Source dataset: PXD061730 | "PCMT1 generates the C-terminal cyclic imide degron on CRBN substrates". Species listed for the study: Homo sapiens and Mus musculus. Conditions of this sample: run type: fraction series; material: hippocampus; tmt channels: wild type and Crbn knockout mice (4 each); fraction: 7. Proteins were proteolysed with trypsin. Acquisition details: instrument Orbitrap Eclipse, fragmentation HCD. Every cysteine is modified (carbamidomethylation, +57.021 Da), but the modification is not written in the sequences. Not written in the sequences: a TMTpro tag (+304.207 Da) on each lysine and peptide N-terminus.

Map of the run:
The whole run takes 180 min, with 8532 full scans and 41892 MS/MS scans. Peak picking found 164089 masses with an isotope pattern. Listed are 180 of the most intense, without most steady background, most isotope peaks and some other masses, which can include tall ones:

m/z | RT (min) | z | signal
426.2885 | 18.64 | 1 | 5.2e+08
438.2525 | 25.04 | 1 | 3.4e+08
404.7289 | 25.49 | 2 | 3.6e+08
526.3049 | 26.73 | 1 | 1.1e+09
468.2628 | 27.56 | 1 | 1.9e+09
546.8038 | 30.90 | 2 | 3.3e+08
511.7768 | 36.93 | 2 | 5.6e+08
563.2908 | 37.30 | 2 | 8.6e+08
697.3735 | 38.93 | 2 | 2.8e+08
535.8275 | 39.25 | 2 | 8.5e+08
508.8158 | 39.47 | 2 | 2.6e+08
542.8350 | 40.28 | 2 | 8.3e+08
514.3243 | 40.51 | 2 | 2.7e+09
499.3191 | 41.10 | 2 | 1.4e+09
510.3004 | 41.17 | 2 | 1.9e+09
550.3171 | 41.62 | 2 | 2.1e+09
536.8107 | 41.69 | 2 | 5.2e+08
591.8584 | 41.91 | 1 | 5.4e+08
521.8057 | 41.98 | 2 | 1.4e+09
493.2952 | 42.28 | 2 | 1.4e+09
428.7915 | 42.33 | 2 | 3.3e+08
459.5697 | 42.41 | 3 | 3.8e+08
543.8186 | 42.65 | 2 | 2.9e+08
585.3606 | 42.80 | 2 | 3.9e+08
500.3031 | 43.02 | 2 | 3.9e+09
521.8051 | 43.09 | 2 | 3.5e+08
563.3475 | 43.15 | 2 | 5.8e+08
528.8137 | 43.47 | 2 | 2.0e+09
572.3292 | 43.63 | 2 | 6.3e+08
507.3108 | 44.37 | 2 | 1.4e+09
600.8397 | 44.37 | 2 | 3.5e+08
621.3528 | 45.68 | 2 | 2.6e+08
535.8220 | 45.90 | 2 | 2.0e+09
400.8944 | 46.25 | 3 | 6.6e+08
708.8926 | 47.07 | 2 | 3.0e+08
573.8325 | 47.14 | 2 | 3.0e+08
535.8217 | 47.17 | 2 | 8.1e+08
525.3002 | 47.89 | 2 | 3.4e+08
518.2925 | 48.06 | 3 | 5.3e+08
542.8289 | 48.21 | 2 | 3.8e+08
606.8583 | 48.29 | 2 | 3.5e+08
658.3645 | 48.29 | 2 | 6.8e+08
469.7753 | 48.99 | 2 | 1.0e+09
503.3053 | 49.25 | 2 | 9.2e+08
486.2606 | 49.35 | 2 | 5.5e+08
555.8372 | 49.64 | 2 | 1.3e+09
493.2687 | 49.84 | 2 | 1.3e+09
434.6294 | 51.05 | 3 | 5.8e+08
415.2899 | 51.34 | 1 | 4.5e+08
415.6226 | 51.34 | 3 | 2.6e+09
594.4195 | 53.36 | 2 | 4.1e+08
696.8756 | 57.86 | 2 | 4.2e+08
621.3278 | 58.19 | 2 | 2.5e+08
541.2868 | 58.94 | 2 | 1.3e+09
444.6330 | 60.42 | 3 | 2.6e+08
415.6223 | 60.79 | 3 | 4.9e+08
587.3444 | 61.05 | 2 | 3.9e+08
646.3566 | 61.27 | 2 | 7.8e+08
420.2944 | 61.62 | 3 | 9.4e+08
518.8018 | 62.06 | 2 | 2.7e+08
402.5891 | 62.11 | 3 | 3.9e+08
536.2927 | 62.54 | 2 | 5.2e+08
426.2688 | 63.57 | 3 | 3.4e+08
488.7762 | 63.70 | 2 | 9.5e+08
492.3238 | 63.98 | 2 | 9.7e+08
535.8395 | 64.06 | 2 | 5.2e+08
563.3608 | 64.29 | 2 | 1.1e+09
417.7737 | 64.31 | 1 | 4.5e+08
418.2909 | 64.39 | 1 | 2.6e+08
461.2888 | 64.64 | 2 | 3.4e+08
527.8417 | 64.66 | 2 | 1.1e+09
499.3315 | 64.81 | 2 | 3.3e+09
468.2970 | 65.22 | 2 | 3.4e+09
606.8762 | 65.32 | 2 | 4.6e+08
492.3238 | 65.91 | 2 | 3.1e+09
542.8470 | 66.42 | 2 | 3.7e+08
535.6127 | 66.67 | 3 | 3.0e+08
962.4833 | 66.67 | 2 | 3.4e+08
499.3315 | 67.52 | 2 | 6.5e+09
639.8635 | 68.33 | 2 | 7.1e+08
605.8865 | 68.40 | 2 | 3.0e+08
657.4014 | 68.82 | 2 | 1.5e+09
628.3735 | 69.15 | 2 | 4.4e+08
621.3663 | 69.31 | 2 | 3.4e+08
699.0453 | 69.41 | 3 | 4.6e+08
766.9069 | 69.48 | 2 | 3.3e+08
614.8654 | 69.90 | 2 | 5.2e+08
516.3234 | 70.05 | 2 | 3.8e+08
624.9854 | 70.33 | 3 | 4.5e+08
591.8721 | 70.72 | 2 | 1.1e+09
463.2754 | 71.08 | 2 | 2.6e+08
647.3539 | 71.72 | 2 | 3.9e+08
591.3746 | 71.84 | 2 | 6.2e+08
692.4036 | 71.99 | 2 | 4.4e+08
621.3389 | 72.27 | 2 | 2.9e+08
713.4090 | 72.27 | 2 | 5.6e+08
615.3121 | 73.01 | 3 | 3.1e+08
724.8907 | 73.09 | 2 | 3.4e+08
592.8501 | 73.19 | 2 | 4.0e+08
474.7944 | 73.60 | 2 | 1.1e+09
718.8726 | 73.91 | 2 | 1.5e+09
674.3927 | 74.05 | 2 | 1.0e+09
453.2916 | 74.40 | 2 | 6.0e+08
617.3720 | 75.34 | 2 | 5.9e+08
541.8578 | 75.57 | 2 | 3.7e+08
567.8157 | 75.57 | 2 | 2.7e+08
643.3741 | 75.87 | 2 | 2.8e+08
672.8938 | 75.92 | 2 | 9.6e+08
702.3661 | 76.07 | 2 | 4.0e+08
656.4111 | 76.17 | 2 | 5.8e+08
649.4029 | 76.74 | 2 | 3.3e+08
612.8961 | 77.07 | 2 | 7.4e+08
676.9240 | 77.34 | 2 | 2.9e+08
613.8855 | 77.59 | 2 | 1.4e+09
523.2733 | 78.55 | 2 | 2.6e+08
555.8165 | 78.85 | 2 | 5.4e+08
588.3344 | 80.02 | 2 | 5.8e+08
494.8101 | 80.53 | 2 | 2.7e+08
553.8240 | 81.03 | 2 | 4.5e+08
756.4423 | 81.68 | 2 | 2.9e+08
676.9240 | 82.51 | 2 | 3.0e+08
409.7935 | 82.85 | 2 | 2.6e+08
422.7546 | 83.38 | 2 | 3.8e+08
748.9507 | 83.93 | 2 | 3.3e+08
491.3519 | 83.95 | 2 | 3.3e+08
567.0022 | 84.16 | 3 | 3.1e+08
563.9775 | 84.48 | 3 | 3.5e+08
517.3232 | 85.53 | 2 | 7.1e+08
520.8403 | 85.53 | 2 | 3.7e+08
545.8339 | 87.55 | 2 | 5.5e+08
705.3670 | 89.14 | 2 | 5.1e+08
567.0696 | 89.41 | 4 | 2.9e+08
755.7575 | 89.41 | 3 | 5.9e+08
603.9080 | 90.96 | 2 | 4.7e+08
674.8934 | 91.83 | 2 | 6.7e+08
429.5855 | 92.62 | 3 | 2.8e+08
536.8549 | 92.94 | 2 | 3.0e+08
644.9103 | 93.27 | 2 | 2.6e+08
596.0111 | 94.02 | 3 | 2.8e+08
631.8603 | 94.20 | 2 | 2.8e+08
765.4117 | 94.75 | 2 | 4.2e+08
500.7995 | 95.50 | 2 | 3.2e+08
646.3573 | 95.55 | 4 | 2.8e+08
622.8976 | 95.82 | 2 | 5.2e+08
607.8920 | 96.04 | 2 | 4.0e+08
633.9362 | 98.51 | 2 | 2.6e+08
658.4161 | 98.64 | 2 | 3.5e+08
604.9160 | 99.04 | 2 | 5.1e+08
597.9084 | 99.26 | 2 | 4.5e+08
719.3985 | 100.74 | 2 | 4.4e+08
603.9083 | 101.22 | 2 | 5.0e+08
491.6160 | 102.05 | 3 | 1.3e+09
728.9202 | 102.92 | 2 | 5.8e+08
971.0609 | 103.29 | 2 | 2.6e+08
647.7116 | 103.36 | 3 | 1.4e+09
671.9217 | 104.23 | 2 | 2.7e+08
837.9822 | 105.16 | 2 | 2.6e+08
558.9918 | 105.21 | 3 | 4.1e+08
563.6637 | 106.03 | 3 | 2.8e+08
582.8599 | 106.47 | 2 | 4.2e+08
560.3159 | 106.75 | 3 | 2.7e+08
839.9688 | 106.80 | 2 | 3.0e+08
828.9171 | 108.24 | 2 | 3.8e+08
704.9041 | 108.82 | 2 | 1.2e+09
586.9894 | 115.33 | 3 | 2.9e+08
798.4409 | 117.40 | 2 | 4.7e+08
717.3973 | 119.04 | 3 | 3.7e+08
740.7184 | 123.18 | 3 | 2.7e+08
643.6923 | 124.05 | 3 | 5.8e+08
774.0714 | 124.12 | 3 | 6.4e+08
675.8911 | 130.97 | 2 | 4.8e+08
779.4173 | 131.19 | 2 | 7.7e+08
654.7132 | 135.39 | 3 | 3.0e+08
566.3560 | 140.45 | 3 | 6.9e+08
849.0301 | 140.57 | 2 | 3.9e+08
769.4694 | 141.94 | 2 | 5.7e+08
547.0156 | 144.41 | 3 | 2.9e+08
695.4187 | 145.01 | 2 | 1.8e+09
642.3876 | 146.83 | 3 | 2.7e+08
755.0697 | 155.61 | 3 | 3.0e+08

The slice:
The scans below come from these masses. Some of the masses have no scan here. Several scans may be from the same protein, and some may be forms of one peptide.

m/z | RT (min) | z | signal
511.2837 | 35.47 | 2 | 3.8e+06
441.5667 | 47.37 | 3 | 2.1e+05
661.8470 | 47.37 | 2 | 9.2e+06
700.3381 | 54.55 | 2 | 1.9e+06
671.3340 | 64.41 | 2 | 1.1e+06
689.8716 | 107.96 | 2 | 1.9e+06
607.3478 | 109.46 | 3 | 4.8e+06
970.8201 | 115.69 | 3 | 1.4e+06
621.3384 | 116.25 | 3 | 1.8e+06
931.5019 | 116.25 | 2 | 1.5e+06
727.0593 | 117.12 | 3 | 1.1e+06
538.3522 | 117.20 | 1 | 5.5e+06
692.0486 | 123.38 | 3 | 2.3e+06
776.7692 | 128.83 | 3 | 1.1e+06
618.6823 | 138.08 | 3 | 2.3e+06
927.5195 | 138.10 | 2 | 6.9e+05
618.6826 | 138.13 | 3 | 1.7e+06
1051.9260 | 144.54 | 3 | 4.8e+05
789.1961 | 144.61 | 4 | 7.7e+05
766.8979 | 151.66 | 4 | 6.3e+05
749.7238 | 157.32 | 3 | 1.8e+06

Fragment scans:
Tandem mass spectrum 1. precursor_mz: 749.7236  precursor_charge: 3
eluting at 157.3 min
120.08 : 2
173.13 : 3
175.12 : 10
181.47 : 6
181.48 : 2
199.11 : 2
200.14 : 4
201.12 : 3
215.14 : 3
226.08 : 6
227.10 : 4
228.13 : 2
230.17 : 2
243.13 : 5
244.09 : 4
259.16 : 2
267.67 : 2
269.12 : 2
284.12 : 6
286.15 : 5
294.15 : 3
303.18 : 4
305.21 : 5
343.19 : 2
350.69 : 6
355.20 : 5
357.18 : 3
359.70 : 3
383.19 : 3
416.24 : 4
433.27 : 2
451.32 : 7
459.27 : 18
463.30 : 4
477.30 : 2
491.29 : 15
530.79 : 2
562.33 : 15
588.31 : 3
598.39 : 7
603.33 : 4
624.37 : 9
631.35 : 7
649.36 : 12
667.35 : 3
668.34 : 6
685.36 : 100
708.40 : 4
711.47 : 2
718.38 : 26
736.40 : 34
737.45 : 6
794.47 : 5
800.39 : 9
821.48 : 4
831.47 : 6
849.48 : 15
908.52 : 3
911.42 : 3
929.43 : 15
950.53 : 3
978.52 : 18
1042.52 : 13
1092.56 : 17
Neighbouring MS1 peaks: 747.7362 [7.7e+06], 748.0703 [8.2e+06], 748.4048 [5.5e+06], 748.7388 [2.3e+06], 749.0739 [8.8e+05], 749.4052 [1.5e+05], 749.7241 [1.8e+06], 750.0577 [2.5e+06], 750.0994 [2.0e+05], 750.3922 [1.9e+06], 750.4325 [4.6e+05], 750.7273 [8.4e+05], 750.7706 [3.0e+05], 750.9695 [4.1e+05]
Best hit: WASSLENLLEDPEGVQR, confident
Source protein: Regulator of G-protein signaling 10 (Rgs10, Q9CQE5)
Peak labels:
685.36 y6
736.40 b4
718.38 b4-H2O
978.52 b6
459.27 y4
1092.56 b7
491.29 b1
849.48 b5
562.33 b2
929.43 y8
1042.52 y9
649.36 b3
175.12 y1
800.39 y7
631.35 b3-H2O
226.08 EN-H2O internal
831.47 b5-H2O
668.34 y6-NH3
284.12 PEG internal
243.13 LE internal
286.15 y2-NH3
305.21 tag ion
708.40 a4
463.30 a1
303.18 y2
227.10 PE internal
244.09 EN internal
200.14 NL-CO internal
821.48 a5
588.31 y5
667.35 y6-H2O
383.19 PEGV internal
357.18 LEN internal
215.14 LE-CO internal
911.42 y8-H2O
173.13 SL-CO internal
950.53 a6
201.12 SL internal
343.19 y6^2
199.11 PE-CO internal
228.13 NL internal

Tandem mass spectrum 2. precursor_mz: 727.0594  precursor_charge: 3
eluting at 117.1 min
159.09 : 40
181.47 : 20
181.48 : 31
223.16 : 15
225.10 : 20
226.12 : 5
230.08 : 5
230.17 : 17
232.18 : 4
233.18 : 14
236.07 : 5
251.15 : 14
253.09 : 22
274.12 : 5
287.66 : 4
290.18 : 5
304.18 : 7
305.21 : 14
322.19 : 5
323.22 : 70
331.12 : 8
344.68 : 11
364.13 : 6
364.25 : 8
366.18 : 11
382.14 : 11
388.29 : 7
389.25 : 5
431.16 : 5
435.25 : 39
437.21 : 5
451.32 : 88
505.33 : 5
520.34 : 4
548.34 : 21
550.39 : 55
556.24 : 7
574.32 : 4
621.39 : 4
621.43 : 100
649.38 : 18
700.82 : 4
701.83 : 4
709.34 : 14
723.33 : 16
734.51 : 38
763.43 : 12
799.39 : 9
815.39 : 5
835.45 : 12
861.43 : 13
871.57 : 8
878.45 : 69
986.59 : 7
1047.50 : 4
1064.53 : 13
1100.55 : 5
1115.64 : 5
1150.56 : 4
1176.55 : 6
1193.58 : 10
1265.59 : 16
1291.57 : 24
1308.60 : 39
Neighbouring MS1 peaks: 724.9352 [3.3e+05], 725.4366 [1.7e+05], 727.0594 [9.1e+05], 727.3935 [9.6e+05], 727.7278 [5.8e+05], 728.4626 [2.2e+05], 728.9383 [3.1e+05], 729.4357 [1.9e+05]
Best hit: unassigned

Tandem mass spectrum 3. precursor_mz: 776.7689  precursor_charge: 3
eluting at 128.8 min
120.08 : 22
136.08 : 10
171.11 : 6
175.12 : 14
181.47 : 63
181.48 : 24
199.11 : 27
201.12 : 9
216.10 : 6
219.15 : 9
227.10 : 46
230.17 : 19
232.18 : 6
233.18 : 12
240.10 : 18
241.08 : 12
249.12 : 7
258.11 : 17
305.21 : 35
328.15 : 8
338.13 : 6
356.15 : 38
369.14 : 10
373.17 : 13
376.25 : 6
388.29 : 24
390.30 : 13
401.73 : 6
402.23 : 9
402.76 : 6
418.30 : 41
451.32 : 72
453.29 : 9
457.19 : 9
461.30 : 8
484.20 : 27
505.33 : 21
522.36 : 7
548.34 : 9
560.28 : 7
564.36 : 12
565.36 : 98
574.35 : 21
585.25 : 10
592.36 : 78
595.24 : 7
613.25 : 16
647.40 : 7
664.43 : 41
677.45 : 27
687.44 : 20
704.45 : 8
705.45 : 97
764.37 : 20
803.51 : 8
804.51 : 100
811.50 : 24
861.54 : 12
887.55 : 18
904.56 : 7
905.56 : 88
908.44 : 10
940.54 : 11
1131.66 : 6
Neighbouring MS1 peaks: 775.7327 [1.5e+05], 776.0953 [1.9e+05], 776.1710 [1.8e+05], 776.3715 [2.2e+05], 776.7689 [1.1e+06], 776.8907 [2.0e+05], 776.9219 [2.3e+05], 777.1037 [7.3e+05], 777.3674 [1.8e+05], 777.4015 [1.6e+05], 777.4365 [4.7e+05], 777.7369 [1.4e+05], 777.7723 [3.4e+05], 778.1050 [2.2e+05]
Best hit: LSSIVTPEEQEFVNK, confident
Source protein: Aggrecan core protein (Acan, Q61282)
Peak labels:
804.51 b5
565.36 y2
705.45 b4
905.56 b6
592.36 b3
451.32 y1
227.10 PE internal
418.30 b1
664.43 y3
356.15 PEE internal
305.21 tag ion
199.11 TP internal
677.45 a4
484.20 PEEQ internal
811.50 y4
120.08 Imm-F
574.35 b3-H2O
505.33 b2
687.44 b4-H2O
240.10 EQ-H2O internal
887.55 b6-H2O
258.11 EQ internal
613.25 PEEQE internal
390.30 a1
564.36 a3
940.54 y5
201.12 SI internal
457.19 TPEE internal
548.34 y2-NH3
328.15 TPE internal
647.40 y3-NH3
1131.66 b8
338.13 PEE-H2O internal
171.11 TP-CO internal

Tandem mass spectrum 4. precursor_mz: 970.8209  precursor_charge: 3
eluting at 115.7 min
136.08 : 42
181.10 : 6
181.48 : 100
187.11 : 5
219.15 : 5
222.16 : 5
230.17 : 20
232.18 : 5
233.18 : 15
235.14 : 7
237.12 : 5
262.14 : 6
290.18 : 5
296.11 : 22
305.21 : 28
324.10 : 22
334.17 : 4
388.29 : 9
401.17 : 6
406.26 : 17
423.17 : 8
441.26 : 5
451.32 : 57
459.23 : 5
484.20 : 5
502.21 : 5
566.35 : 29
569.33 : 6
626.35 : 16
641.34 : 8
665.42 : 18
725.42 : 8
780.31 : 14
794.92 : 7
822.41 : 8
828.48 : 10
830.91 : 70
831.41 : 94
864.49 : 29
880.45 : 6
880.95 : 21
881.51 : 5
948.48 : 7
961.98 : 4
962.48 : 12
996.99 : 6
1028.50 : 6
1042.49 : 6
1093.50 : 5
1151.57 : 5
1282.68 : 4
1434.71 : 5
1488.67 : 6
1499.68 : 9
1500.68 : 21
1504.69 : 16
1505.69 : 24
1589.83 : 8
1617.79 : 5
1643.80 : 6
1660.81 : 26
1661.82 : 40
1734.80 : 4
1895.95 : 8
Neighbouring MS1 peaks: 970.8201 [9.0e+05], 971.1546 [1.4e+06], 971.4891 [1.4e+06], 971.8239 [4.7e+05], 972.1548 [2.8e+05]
Best hit: TYGVRPSSETYDVYCYVDK, confident
Source protein: Aggrecan core protein (Acan, Q61282)
Peak labels:
831.41 b12^2 isotope
830.91 b12^2
451.32 y1
136.08 Imm-Y
1661.82 b12 isotope
566.35 y2
864.49 b5-NH3
305.21 tag ion
1660.81 b12
665.42 y3
406.26 b1
626.35 b3
828.48 y4
725.42 b4
641.34 b9^2
423.17 VYC internal
569.33 b2
401.17 PSSE internal
880.45 b13^2
1643.80 b12-NH3
502.21 PSSET internal
1151.57 y6
881.51 b5
441.26 b5^2
961.98 b14^2

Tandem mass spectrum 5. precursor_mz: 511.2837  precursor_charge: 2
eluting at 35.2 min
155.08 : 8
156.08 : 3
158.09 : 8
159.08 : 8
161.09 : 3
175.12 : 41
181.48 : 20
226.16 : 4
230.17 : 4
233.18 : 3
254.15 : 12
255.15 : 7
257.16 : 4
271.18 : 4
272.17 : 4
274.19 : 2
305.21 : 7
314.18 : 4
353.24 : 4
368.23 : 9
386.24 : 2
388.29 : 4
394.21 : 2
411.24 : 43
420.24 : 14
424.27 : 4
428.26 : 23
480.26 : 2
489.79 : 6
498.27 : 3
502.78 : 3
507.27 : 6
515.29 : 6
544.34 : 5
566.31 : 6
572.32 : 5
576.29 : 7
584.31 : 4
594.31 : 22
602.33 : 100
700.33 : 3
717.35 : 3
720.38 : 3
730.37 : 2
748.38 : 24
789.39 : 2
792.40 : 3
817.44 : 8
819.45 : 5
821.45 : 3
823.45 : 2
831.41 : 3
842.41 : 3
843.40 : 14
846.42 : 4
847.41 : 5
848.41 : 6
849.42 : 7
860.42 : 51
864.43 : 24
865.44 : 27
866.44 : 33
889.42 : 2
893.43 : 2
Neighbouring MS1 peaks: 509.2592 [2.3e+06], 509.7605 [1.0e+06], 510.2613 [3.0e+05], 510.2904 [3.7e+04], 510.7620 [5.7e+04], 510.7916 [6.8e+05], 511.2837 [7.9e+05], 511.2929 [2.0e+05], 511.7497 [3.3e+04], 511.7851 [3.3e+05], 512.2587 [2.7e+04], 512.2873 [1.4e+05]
Best hit: DSSPGVR, confident
Source protein: Aggrecan core protein (Acan, Q61282)
Peak labels:
602.33 y6
411.24 y4-NH3
175.12 y1
748.38 b5
428.26 y4
594.31 b3
420.24 b1
254.15 PGV internal
155.08 PG internal
158.09 y1-NH3
576.29 b3-H2O
305.21 tag ion
566.31 a3
507.27 b2
515.29 y5
584.31 y6-H2O
314.18 y3-NH3
257.16 y2-NH3
720.38 a5
498.27 y5-NH3
730.37 b5-H2O
274.19 y2

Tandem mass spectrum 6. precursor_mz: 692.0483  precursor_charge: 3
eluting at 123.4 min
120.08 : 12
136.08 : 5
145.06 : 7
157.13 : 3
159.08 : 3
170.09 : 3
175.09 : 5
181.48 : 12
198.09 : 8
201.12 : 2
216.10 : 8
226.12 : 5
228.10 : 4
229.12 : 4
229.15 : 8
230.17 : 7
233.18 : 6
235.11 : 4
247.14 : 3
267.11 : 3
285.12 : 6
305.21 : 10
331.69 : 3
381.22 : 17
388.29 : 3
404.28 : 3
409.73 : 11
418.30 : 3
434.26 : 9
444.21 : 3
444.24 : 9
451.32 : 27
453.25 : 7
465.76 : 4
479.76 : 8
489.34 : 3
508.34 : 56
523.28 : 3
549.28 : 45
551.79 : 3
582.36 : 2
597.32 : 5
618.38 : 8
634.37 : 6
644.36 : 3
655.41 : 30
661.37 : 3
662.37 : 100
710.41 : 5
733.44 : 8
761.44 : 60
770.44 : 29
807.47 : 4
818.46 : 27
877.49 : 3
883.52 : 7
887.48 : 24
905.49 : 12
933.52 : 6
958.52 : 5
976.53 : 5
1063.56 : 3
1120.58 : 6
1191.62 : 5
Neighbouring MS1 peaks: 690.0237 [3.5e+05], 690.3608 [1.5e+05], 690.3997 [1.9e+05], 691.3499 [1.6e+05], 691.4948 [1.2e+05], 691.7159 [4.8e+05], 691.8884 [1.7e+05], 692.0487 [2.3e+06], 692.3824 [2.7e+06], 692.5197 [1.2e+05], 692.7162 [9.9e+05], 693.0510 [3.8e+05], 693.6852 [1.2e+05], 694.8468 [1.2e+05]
Best hit: EDLVGSASGALDFGK, confident
Source protein: Aggrecan core protein (Acan, Q61282)
Peak labels:
662.37 b3
761.44 b4
508.34 y2
549.28 b2
655.41 y3
770.44 y4
818.46 b5
451.32 y1
887.48 b6-H2O
120.08 Imm-F
905.49 b6
305.21 tag ion
434.26 b1
198.09 GSA-H2O internal
733.44 a4
216.10 GSA internal
145.06 GS internal
883.52 y5
634.37 a3
1120.58 b9
976.53 b7
958.52 b7-H2O
1191.62 b10
229.12 DL internal
877.49 a6
1063.56 b8
644.36 b3-H2O
159.08 SA internal
201.12 DL-CO internal

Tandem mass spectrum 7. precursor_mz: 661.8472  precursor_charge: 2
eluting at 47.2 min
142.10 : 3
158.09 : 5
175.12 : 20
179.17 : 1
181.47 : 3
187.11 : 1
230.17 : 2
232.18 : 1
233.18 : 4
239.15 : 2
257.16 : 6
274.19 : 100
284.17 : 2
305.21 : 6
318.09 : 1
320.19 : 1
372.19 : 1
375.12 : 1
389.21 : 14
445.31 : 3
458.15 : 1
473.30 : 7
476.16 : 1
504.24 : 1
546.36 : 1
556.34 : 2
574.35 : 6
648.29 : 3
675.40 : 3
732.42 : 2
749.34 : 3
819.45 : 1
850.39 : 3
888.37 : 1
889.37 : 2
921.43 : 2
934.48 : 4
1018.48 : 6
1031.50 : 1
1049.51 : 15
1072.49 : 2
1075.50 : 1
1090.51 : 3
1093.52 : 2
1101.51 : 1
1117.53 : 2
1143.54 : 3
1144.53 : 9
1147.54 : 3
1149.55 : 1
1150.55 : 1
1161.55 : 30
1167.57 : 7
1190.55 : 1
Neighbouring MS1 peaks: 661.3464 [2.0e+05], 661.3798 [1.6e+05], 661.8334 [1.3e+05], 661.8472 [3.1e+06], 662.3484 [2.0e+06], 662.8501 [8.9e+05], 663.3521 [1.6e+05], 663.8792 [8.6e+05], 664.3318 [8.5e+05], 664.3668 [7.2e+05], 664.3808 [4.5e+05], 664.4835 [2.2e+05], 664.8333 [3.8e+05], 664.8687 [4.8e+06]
Best hit: PATTGSDDVR, confident
Source protein: Glucose-6-phosphate 1-dehydrogenase X (G6pdx, Q00612)
Peak labels:
274.19 y2
175.12 y1
1049.51 b8
389.21 y3
473.30 b2
574.35 b3
305.21 tag ion
257.16 y2-NH3
158.09 y1-NH3
934.48 b7
850.39 y8
648.29 y6
445.31 a2
749.34 y7
675.40 b4
921.43 y9
556.34 b3-H2O
732.42 b5
819.45 b6
546.36 a3
372.19 y3-NH3
375.12 GSDD internal
1031.50 b8-H2O
318.09 SDD internal
504.24 y4

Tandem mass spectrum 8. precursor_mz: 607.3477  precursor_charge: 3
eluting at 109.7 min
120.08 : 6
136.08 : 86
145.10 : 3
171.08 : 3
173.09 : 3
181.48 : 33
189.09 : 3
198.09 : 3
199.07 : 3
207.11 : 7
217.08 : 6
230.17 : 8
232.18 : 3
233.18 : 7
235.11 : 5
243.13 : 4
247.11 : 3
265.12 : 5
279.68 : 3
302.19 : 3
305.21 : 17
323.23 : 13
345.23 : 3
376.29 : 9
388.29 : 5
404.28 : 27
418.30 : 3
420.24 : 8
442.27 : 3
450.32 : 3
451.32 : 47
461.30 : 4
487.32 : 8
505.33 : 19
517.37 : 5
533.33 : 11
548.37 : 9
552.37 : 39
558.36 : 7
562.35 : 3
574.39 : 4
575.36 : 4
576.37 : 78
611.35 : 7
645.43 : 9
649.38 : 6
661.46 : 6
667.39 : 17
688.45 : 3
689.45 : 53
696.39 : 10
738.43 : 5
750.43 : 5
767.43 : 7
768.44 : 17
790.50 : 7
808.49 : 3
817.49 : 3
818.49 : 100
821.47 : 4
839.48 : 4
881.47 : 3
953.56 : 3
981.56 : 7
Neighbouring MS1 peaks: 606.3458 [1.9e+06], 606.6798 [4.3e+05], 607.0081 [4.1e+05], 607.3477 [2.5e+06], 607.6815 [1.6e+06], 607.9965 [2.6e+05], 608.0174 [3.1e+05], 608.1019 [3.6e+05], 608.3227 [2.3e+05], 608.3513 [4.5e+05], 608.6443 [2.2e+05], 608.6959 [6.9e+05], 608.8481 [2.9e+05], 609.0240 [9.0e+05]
Best hit: VTALEYATDTK, confident
Source protein: Haloacid dehalogenase-like hydrolase domain-containing protein 2 (Hdhd2, Q3UGR5)
Peak labels:
818.49 b5
136.08 Imm-Y
576.37 b3
689.45 b4
451.32 y1
552.37 y2
404.28 b1
505.33 b2
305.21 tag ion
768.44 y4
667.39 y3
548.37 a3
376.29 a1
420.24 y5^2
487.32 b2-H2O
207.11 YA-CO internal
790.50 a5
558.36 b3-H2O
981.56 b6
661.46 a4
217.08 TD internal
649.38 y3-H2O
235.11 YA internal
750.43 y4-H2O
243.13 LE internal
821.47 y5-H2O
839.48 y5
953.56 a6
189.09 TD-CO internal
173.09 TA internal
199.07 TD-H2O internal
145.10 TA-CO internal

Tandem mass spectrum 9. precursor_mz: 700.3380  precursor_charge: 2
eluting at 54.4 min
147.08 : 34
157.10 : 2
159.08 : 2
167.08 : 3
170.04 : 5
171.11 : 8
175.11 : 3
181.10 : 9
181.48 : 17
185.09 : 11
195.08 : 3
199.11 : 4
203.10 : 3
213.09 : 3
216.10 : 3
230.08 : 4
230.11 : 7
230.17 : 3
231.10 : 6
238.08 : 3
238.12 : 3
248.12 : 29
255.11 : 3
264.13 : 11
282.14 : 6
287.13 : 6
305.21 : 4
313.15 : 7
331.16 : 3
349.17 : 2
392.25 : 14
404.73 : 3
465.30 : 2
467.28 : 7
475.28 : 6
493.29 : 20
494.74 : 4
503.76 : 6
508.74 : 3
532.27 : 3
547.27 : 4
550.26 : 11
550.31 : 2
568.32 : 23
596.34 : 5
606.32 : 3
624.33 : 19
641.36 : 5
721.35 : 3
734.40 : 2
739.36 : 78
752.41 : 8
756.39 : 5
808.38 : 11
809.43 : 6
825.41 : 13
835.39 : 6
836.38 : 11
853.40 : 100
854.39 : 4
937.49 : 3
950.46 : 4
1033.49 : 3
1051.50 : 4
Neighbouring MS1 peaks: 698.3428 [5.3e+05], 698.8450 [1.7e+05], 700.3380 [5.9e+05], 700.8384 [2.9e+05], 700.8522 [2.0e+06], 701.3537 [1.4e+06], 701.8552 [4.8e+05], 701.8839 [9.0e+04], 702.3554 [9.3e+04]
Best hit: STMDNPTTTQ, confident
Source protein: Dynein light chain roadblock-type 1 (Dynlrb1, P62627)
Peak labels:
853.40 b5
739.36 b4
147.08 y1
248.12 y2
493.29 b2
624.33 b3
392.25 b1
825.41 a5
836.38 b5-NH3
185.09 TT-H2O internal
181.10 PT-H2O internal
171.11 PT-CO internal
230.11 y2-H2O
313.15 NPT internal
231.10 y2-NH3
475.28 b2-H2O
835.39 b5-H2O
596.34 a3
305.21 tag ion
199.11 PT internal
1051.50 b7
230.08 DN internal
950.46 b6
547.27 y5
1033.49 b7-H2O
175.11 TT-CO internal
606.32 b3-H2O
203.10 TT internal
331.16 y3-H2O
721.35 b4-H2O
349.17 y3
465.30 a2

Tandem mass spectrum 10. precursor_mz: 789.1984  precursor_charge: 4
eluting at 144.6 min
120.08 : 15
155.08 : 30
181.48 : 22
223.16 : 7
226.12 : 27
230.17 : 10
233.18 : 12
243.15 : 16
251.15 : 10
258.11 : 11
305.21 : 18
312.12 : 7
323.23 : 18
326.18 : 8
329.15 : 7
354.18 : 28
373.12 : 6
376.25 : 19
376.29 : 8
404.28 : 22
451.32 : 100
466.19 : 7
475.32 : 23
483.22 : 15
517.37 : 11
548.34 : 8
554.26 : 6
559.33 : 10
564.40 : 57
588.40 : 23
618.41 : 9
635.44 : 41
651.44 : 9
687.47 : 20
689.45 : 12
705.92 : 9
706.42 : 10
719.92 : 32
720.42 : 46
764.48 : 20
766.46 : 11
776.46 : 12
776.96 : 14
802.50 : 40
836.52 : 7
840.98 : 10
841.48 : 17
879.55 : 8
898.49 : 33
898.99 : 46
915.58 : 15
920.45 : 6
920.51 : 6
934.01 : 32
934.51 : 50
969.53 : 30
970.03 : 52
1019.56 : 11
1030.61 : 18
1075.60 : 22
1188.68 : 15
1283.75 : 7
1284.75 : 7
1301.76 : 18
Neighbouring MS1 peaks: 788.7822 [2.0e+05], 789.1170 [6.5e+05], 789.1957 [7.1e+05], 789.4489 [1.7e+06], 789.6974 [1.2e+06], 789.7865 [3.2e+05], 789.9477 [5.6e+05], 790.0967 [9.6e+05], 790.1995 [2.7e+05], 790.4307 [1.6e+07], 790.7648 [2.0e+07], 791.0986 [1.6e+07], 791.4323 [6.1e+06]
Best hit: AVLVDLN[Deamidated]GTLHIEDAAVPGAQEALK, confident
Source protein: Haloacid dehalogenase-like hydrolase domain-containing protein 2 (Hdhd2, Q3UGR5)
Peak labels:
451.32 y1
564.40 y2
970.03 b16^2 isotope
934.51 b15^2 isotope
898.99 b14^2 isotope
720.42 b11^2 isotope
635.44 y3
802.50 b5
898.49 b14^2
719.92 b11^2
934.01 b15^2
969.53 b16^2
155.08 PG internal
354.18 PGAQ internal
226.12 PGA internal
475.32 b2
588.40 b3
687.47 b4
764.48 y4
376.25 b1
305.21 tag ion
1030.61 b7
1301.76 b10
841.48 b13^2 isotope
483.22 PGAQE internal
915.58 b6
1188.68 b9
776.96 b12^2 isotope
776.46 b12^2
258.11 QE internal
840.98 b13^2
559.33 y8^2
251.15 LH internal
618.41 y3-NH3
329.15 AQE internal
1284.75 b10-H2O isotope
1283.75 b10-H2O
223.16 LH-CO internal
554.26 PGAQEA internal

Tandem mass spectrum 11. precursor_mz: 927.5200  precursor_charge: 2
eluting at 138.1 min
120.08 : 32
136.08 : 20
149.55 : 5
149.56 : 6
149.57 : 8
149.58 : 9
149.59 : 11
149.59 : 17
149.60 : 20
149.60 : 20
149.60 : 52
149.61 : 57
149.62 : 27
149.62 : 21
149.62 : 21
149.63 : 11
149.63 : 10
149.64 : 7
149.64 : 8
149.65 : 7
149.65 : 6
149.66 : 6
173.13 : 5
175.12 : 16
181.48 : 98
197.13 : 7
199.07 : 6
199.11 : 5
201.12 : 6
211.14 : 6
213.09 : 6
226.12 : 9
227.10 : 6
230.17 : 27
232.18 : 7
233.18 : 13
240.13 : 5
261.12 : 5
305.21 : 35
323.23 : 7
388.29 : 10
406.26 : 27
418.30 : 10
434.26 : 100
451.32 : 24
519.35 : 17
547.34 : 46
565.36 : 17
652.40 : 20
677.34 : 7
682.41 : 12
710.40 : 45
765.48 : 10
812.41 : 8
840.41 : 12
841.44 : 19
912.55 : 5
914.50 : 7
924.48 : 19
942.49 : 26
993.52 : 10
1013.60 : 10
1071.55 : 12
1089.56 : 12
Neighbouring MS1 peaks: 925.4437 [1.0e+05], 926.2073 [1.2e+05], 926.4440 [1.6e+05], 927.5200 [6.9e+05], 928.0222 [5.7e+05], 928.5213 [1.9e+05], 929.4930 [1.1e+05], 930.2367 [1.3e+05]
Best hit: EIYMTFLSNK, confident
Source protein: Regulator of G-protein signaling 10 (Rgs10, Q9CQE5)
Peak labels:
434.26 b1
547.34 b2
710.40 b3
305.21 tag ion
120.08 Imm-F
406.26 a1
942.49 b5
451.32 y1
652.40 y3
136.08 Imm-Y
841.44 b4
924.48 b5-H2O
565.36 y2
519.35 a2
682.41 a3
1089.56 b6
1071.55 b6-H2O
765.48 y4
1013.60 y6
914.50 a5
201.12 LS internal
912.55 y5
173.13 LS-CO internal

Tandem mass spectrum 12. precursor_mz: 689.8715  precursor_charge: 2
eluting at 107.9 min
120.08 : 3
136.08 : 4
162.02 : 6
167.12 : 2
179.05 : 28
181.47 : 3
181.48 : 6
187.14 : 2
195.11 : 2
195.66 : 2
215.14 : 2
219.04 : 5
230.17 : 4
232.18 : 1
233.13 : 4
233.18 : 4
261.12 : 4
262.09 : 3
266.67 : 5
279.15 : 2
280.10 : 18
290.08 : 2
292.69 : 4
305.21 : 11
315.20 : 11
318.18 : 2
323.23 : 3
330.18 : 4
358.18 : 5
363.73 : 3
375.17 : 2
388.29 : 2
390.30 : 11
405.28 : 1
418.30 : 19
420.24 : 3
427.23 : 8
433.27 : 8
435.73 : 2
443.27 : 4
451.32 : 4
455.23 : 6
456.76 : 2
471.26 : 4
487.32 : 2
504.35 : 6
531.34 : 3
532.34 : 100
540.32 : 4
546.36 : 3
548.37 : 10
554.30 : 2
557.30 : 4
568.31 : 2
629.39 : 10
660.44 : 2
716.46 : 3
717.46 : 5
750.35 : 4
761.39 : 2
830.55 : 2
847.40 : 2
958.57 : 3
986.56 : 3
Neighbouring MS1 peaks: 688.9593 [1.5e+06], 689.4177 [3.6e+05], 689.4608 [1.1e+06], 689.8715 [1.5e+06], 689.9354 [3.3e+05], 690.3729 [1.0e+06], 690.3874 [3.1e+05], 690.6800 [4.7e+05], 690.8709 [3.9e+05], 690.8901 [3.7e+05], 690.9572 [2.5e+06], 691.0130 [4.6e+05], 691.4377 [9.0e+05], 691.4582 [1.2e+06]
Best hit: INPPPYLTC, confident
Source protein: Haloacid dehalogenase-like hydrolase domain-containing protein 2 (Hdhd2, Q3UGR5)
Peak labels:
532.34 b2
179.05 y1
418.30 b1
280.10 y2
390.30 a1
305.21 tag ion
629.39 b3
504.35 a2
455.23 PPPY internal
358.18 PPY internal
750.35 y6
233.13 PY-CO internal
261.12 PY internal
136.08 Imm-Y
471.26 PPYL internal
958.57 a6
262.09 y2-H2O
986.56 b6
195.11 PP internal
568.31 PPPYL internal
167.12 PP-CO internal
215.14 LT internal
375.17 y3-H2O
187.14 LT-CO internal
847.40 y7

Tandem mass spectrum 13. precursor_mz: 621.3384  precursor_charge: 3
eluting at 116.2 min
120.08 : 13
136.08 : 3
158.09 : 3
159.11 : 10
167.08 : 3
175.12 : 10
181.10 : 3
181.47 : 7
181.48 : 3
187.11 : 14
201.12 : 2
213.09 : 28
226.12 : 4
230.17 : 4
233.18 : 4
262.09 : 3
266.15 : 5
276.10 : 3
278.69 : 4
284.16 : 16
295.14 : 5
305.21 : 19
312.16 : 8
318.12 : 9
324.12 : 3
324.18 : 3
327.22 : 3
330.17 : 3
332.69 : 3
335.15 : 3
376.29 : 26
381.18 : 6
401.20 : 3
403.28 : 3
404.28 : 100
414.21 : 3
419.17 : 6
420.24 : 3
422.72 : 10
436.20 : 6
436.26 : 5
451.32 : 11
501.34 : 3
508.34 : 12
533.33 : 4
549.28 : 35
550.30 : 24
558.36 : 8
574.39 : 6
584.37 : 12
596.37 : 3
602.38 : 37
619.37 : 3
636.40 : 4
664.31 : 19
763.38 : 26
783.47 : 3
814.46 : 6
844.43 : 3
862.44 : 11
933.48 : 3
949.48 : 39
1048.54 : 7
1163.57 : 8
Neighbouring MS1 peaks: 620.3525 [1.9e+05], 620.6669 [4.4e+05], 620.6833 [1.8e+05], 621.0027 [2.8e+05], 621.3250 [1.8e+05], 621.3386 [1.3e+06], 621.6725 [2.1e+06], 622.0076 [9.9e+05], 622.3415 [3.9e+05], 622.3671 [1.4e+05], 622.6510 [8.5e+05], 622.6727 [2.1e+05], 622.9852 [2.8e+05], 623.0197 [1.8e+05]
Best hit: VPTPDVSVVDLTCR, confident
Source protein: Glyceraldehyde-3-phosphate dehydrogenase, testis-specific (GAPDHS, O14556, Homo sapiens)
Peak labels:
404.28 b1
949.48 y8
602.38 b3
549.28 y4
213.09 PD internal
376.29 a1
763.38 y6
664.31 y5
305.21 tag ion
187.11 VS internal
584.37 b3-H2O
862.44 y7
175.12 y1
422.72 y7-H2O^2
159.11 VS-CO internal
318.12 y2-NH3
1163.57 y10
312.16 PDV internal
1048.54 y9
814.46 b5
436.20 y3
574.39 a3
419.17 y3-NH3
501.34 b2
335.15 y2
158.09 y1-NH3
262.09 TC internal
401.20 DVSV internal
330.17 DLT internal
844.43 y7-H2O

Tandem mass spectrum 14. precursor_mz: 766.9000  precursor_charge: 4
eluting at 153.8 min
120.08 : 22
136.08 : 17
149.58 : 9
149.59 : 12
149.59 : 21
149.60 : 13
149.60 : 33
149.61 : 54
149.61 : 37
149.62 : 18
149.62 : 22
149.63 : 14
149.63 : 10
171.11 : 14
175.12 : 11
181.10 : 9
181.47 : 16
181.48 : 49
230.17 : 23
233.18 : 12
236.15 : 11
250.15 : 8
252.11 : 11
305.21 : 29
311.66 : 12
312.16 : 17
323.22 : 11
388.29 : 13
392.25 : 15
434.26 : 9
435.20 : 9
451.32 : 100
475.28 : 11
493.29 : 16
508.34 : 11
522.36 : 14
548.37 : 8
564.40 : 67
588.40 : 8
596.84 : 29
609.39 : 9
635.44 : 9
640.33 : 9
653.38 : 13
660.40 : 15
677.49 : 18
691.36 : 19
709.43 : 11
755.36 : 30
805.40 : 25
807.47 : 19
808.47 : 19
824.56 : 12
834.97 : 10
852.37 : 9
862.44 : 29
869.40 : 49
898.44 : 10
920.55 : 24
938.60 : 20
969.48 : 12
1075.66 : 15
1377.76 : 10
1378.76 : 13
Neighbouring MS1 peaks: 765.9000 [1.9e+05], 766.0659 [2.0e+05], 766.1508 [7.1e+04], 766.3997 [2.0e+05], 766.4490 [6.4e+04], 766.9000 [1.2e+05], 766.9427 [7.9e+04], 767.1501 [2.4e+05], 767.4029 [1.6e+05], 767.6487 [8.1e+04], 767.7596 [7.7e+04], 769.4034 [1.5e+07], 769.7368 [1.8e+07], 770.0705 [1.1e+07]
Best hit: STM[Oxidation]DNPTTTQYANLMHNFILK, confident
Source protein: Dynein light chain roadblock-type 1 (Dynlrb1, P62627)
Peak labels:
451.32 y1
564.40 y2
869.40 b5
755.36 b4
305.21 tag ion
805.40 b5-CH4SO
120.08 Imm-F
938.60 y5
691.36 b4-CH4SO
677.49 y3
136.08 Imm-Y
493.29 b2
392.25 b1
1075.66 y6
660.40 y8^2
824.56 y4
475.28 b2-H2O
640.33 b3
852.37 b5-NH3

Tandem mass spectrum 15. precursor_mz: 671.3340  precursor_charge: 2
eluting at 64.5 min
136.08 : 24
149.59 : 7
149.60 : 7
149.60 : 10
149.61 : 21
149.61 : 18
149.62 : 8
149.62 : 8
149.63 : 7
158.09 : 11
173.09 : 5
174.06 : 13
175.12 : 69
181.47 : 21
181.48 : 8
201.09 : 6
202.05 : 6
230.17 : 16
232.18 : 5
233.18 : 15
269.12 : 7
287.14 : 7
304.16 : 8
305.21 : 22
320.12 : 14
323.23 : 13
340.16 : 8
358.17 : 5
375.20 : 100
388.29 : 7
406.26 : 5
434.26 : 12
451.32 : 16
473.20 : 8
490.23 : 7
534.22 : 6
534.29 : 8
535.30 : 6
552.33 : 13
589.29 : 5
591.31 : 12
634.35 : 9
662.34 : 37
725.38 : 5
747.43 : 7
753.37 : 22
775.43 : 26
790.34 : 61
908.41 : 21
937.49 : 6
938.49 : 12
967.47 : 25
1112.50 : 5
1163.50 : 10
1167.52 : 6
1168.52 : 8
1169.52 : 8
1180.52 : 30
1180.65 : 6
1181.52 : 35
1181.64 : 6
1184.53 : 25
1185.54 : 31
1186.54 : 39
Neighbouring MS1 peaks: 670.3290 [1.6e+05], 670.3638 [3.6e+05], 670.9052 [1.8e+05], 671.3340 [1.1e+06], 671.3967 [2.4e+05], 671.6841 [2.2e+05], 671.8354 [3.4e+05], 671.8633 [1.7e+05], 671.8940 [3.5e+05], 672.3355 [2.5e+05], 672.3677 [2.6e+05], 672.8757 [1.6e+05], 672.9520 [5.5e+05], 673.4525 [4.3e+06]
Best hit: ETW[Dioxidation]VDAER, fairly confident
Source protein: Aggrecan core protein (Acan, Q61282)
Peak labels:
375.20 y3
175.12 y1
790.34 y6-NH3
967.47 b5
753.37 b3
305.21 tag ion
908.41 y7
434.26 b1
158.09 y1-NH3
304.16 y2
473.20 y4-NH3
287.14 y2-NH3
490.23 y4
534.22 TW[Dioxidation]VD internal
535.30 b2
725.38 a3
406.26 a1
358.17 y3-NH3
589.29 y5

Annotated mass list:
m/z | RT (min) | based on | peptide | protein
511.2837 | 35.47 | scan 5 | DSSPGVR | Acan
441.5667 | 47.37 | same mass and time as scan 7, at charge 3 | PATTGSDDVR | G6pdx
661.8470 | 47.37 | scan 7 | PATTGSDDVR | G6pdx
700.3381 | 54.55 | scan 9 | STMDNPTTTQ | Dynlrb1
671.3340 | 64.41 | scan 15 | ETW[Dioxidation]VDAER | Acan
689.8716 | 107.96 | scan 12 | INPPPYLTC | Hdhd2
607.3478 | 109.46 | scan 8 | VTALEYATDTK | Hdhd2
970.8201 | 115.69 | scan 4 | TYGVRPSSETYDVYCYVDK | Acan
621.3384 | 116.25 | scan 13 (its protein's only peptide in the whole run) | VPTPDVSVVDLTCR | GAPDHS (rests on one peptide)
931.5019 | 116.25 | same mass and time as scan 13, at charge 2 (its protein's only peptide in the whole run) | VPTPDVSVVDLTCR | GAPDHS (rests on one peptide)
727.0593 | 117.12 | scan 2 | unlabelled | -
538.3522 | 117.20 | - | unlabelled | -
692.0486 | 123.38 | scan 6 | EDLVGSASGALDFGK | Acan
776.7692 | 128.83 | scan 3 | LSSIVTPEEQEFVNK | Acan
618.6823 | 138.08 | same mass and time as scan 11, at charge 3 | EIYMTFLSNK | Rgs10
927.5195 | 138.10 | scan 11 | EIYMTFLSNK | Rgs10
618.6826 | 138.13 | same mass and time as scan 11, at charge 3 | EIYMTFLSNK | Rgs10
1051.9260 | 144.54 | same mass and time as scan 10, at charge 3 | AVLVDLN[Deamidated]GTLHIEDAAVPGAQEALK | Hdhd2
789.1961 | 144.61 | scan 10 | AVLVDLN[Deamidated]GTLHIEDAAVPGAQEALK | Hdhd2
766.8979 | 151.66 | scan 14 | STM[Oxidation]DNPTTTQYANLMHNFILK | Dynlrb1
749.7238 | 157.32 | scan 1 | WASSLENLLEDPEGVQR | Rgs10

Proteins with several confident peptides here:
- Scans 1 and 11: 2 peptides of Regulator of G-protein signaling 10 (Rgs10, Q9CQE5). These scans cover residues 38-54 and 92-101 of its 181 residues.
- Scans 3, 4, 5, 6 and 15: 5 peptides of Aggrecan core protein (Acan, Q61282). These scans cover residues 559-584, 1213-1227, 1941-1948 and 1957-1971 of its 2132 residues.
- Scans 8, 10 and 12: 3 peptides of Haloacid dehalogenase-like hydrolase domain-containing protein 2 (Hdhd2, Q3UGR5). These scans cover residues 9-33, 163-173 and 236-244 of its 259 residues.
- Scans 9 and 14: 2 peptides of Dynein light chain roadblock-type 1 (Dynlrb1, P62627). These scans cover residues 32-52 of its 96 residues.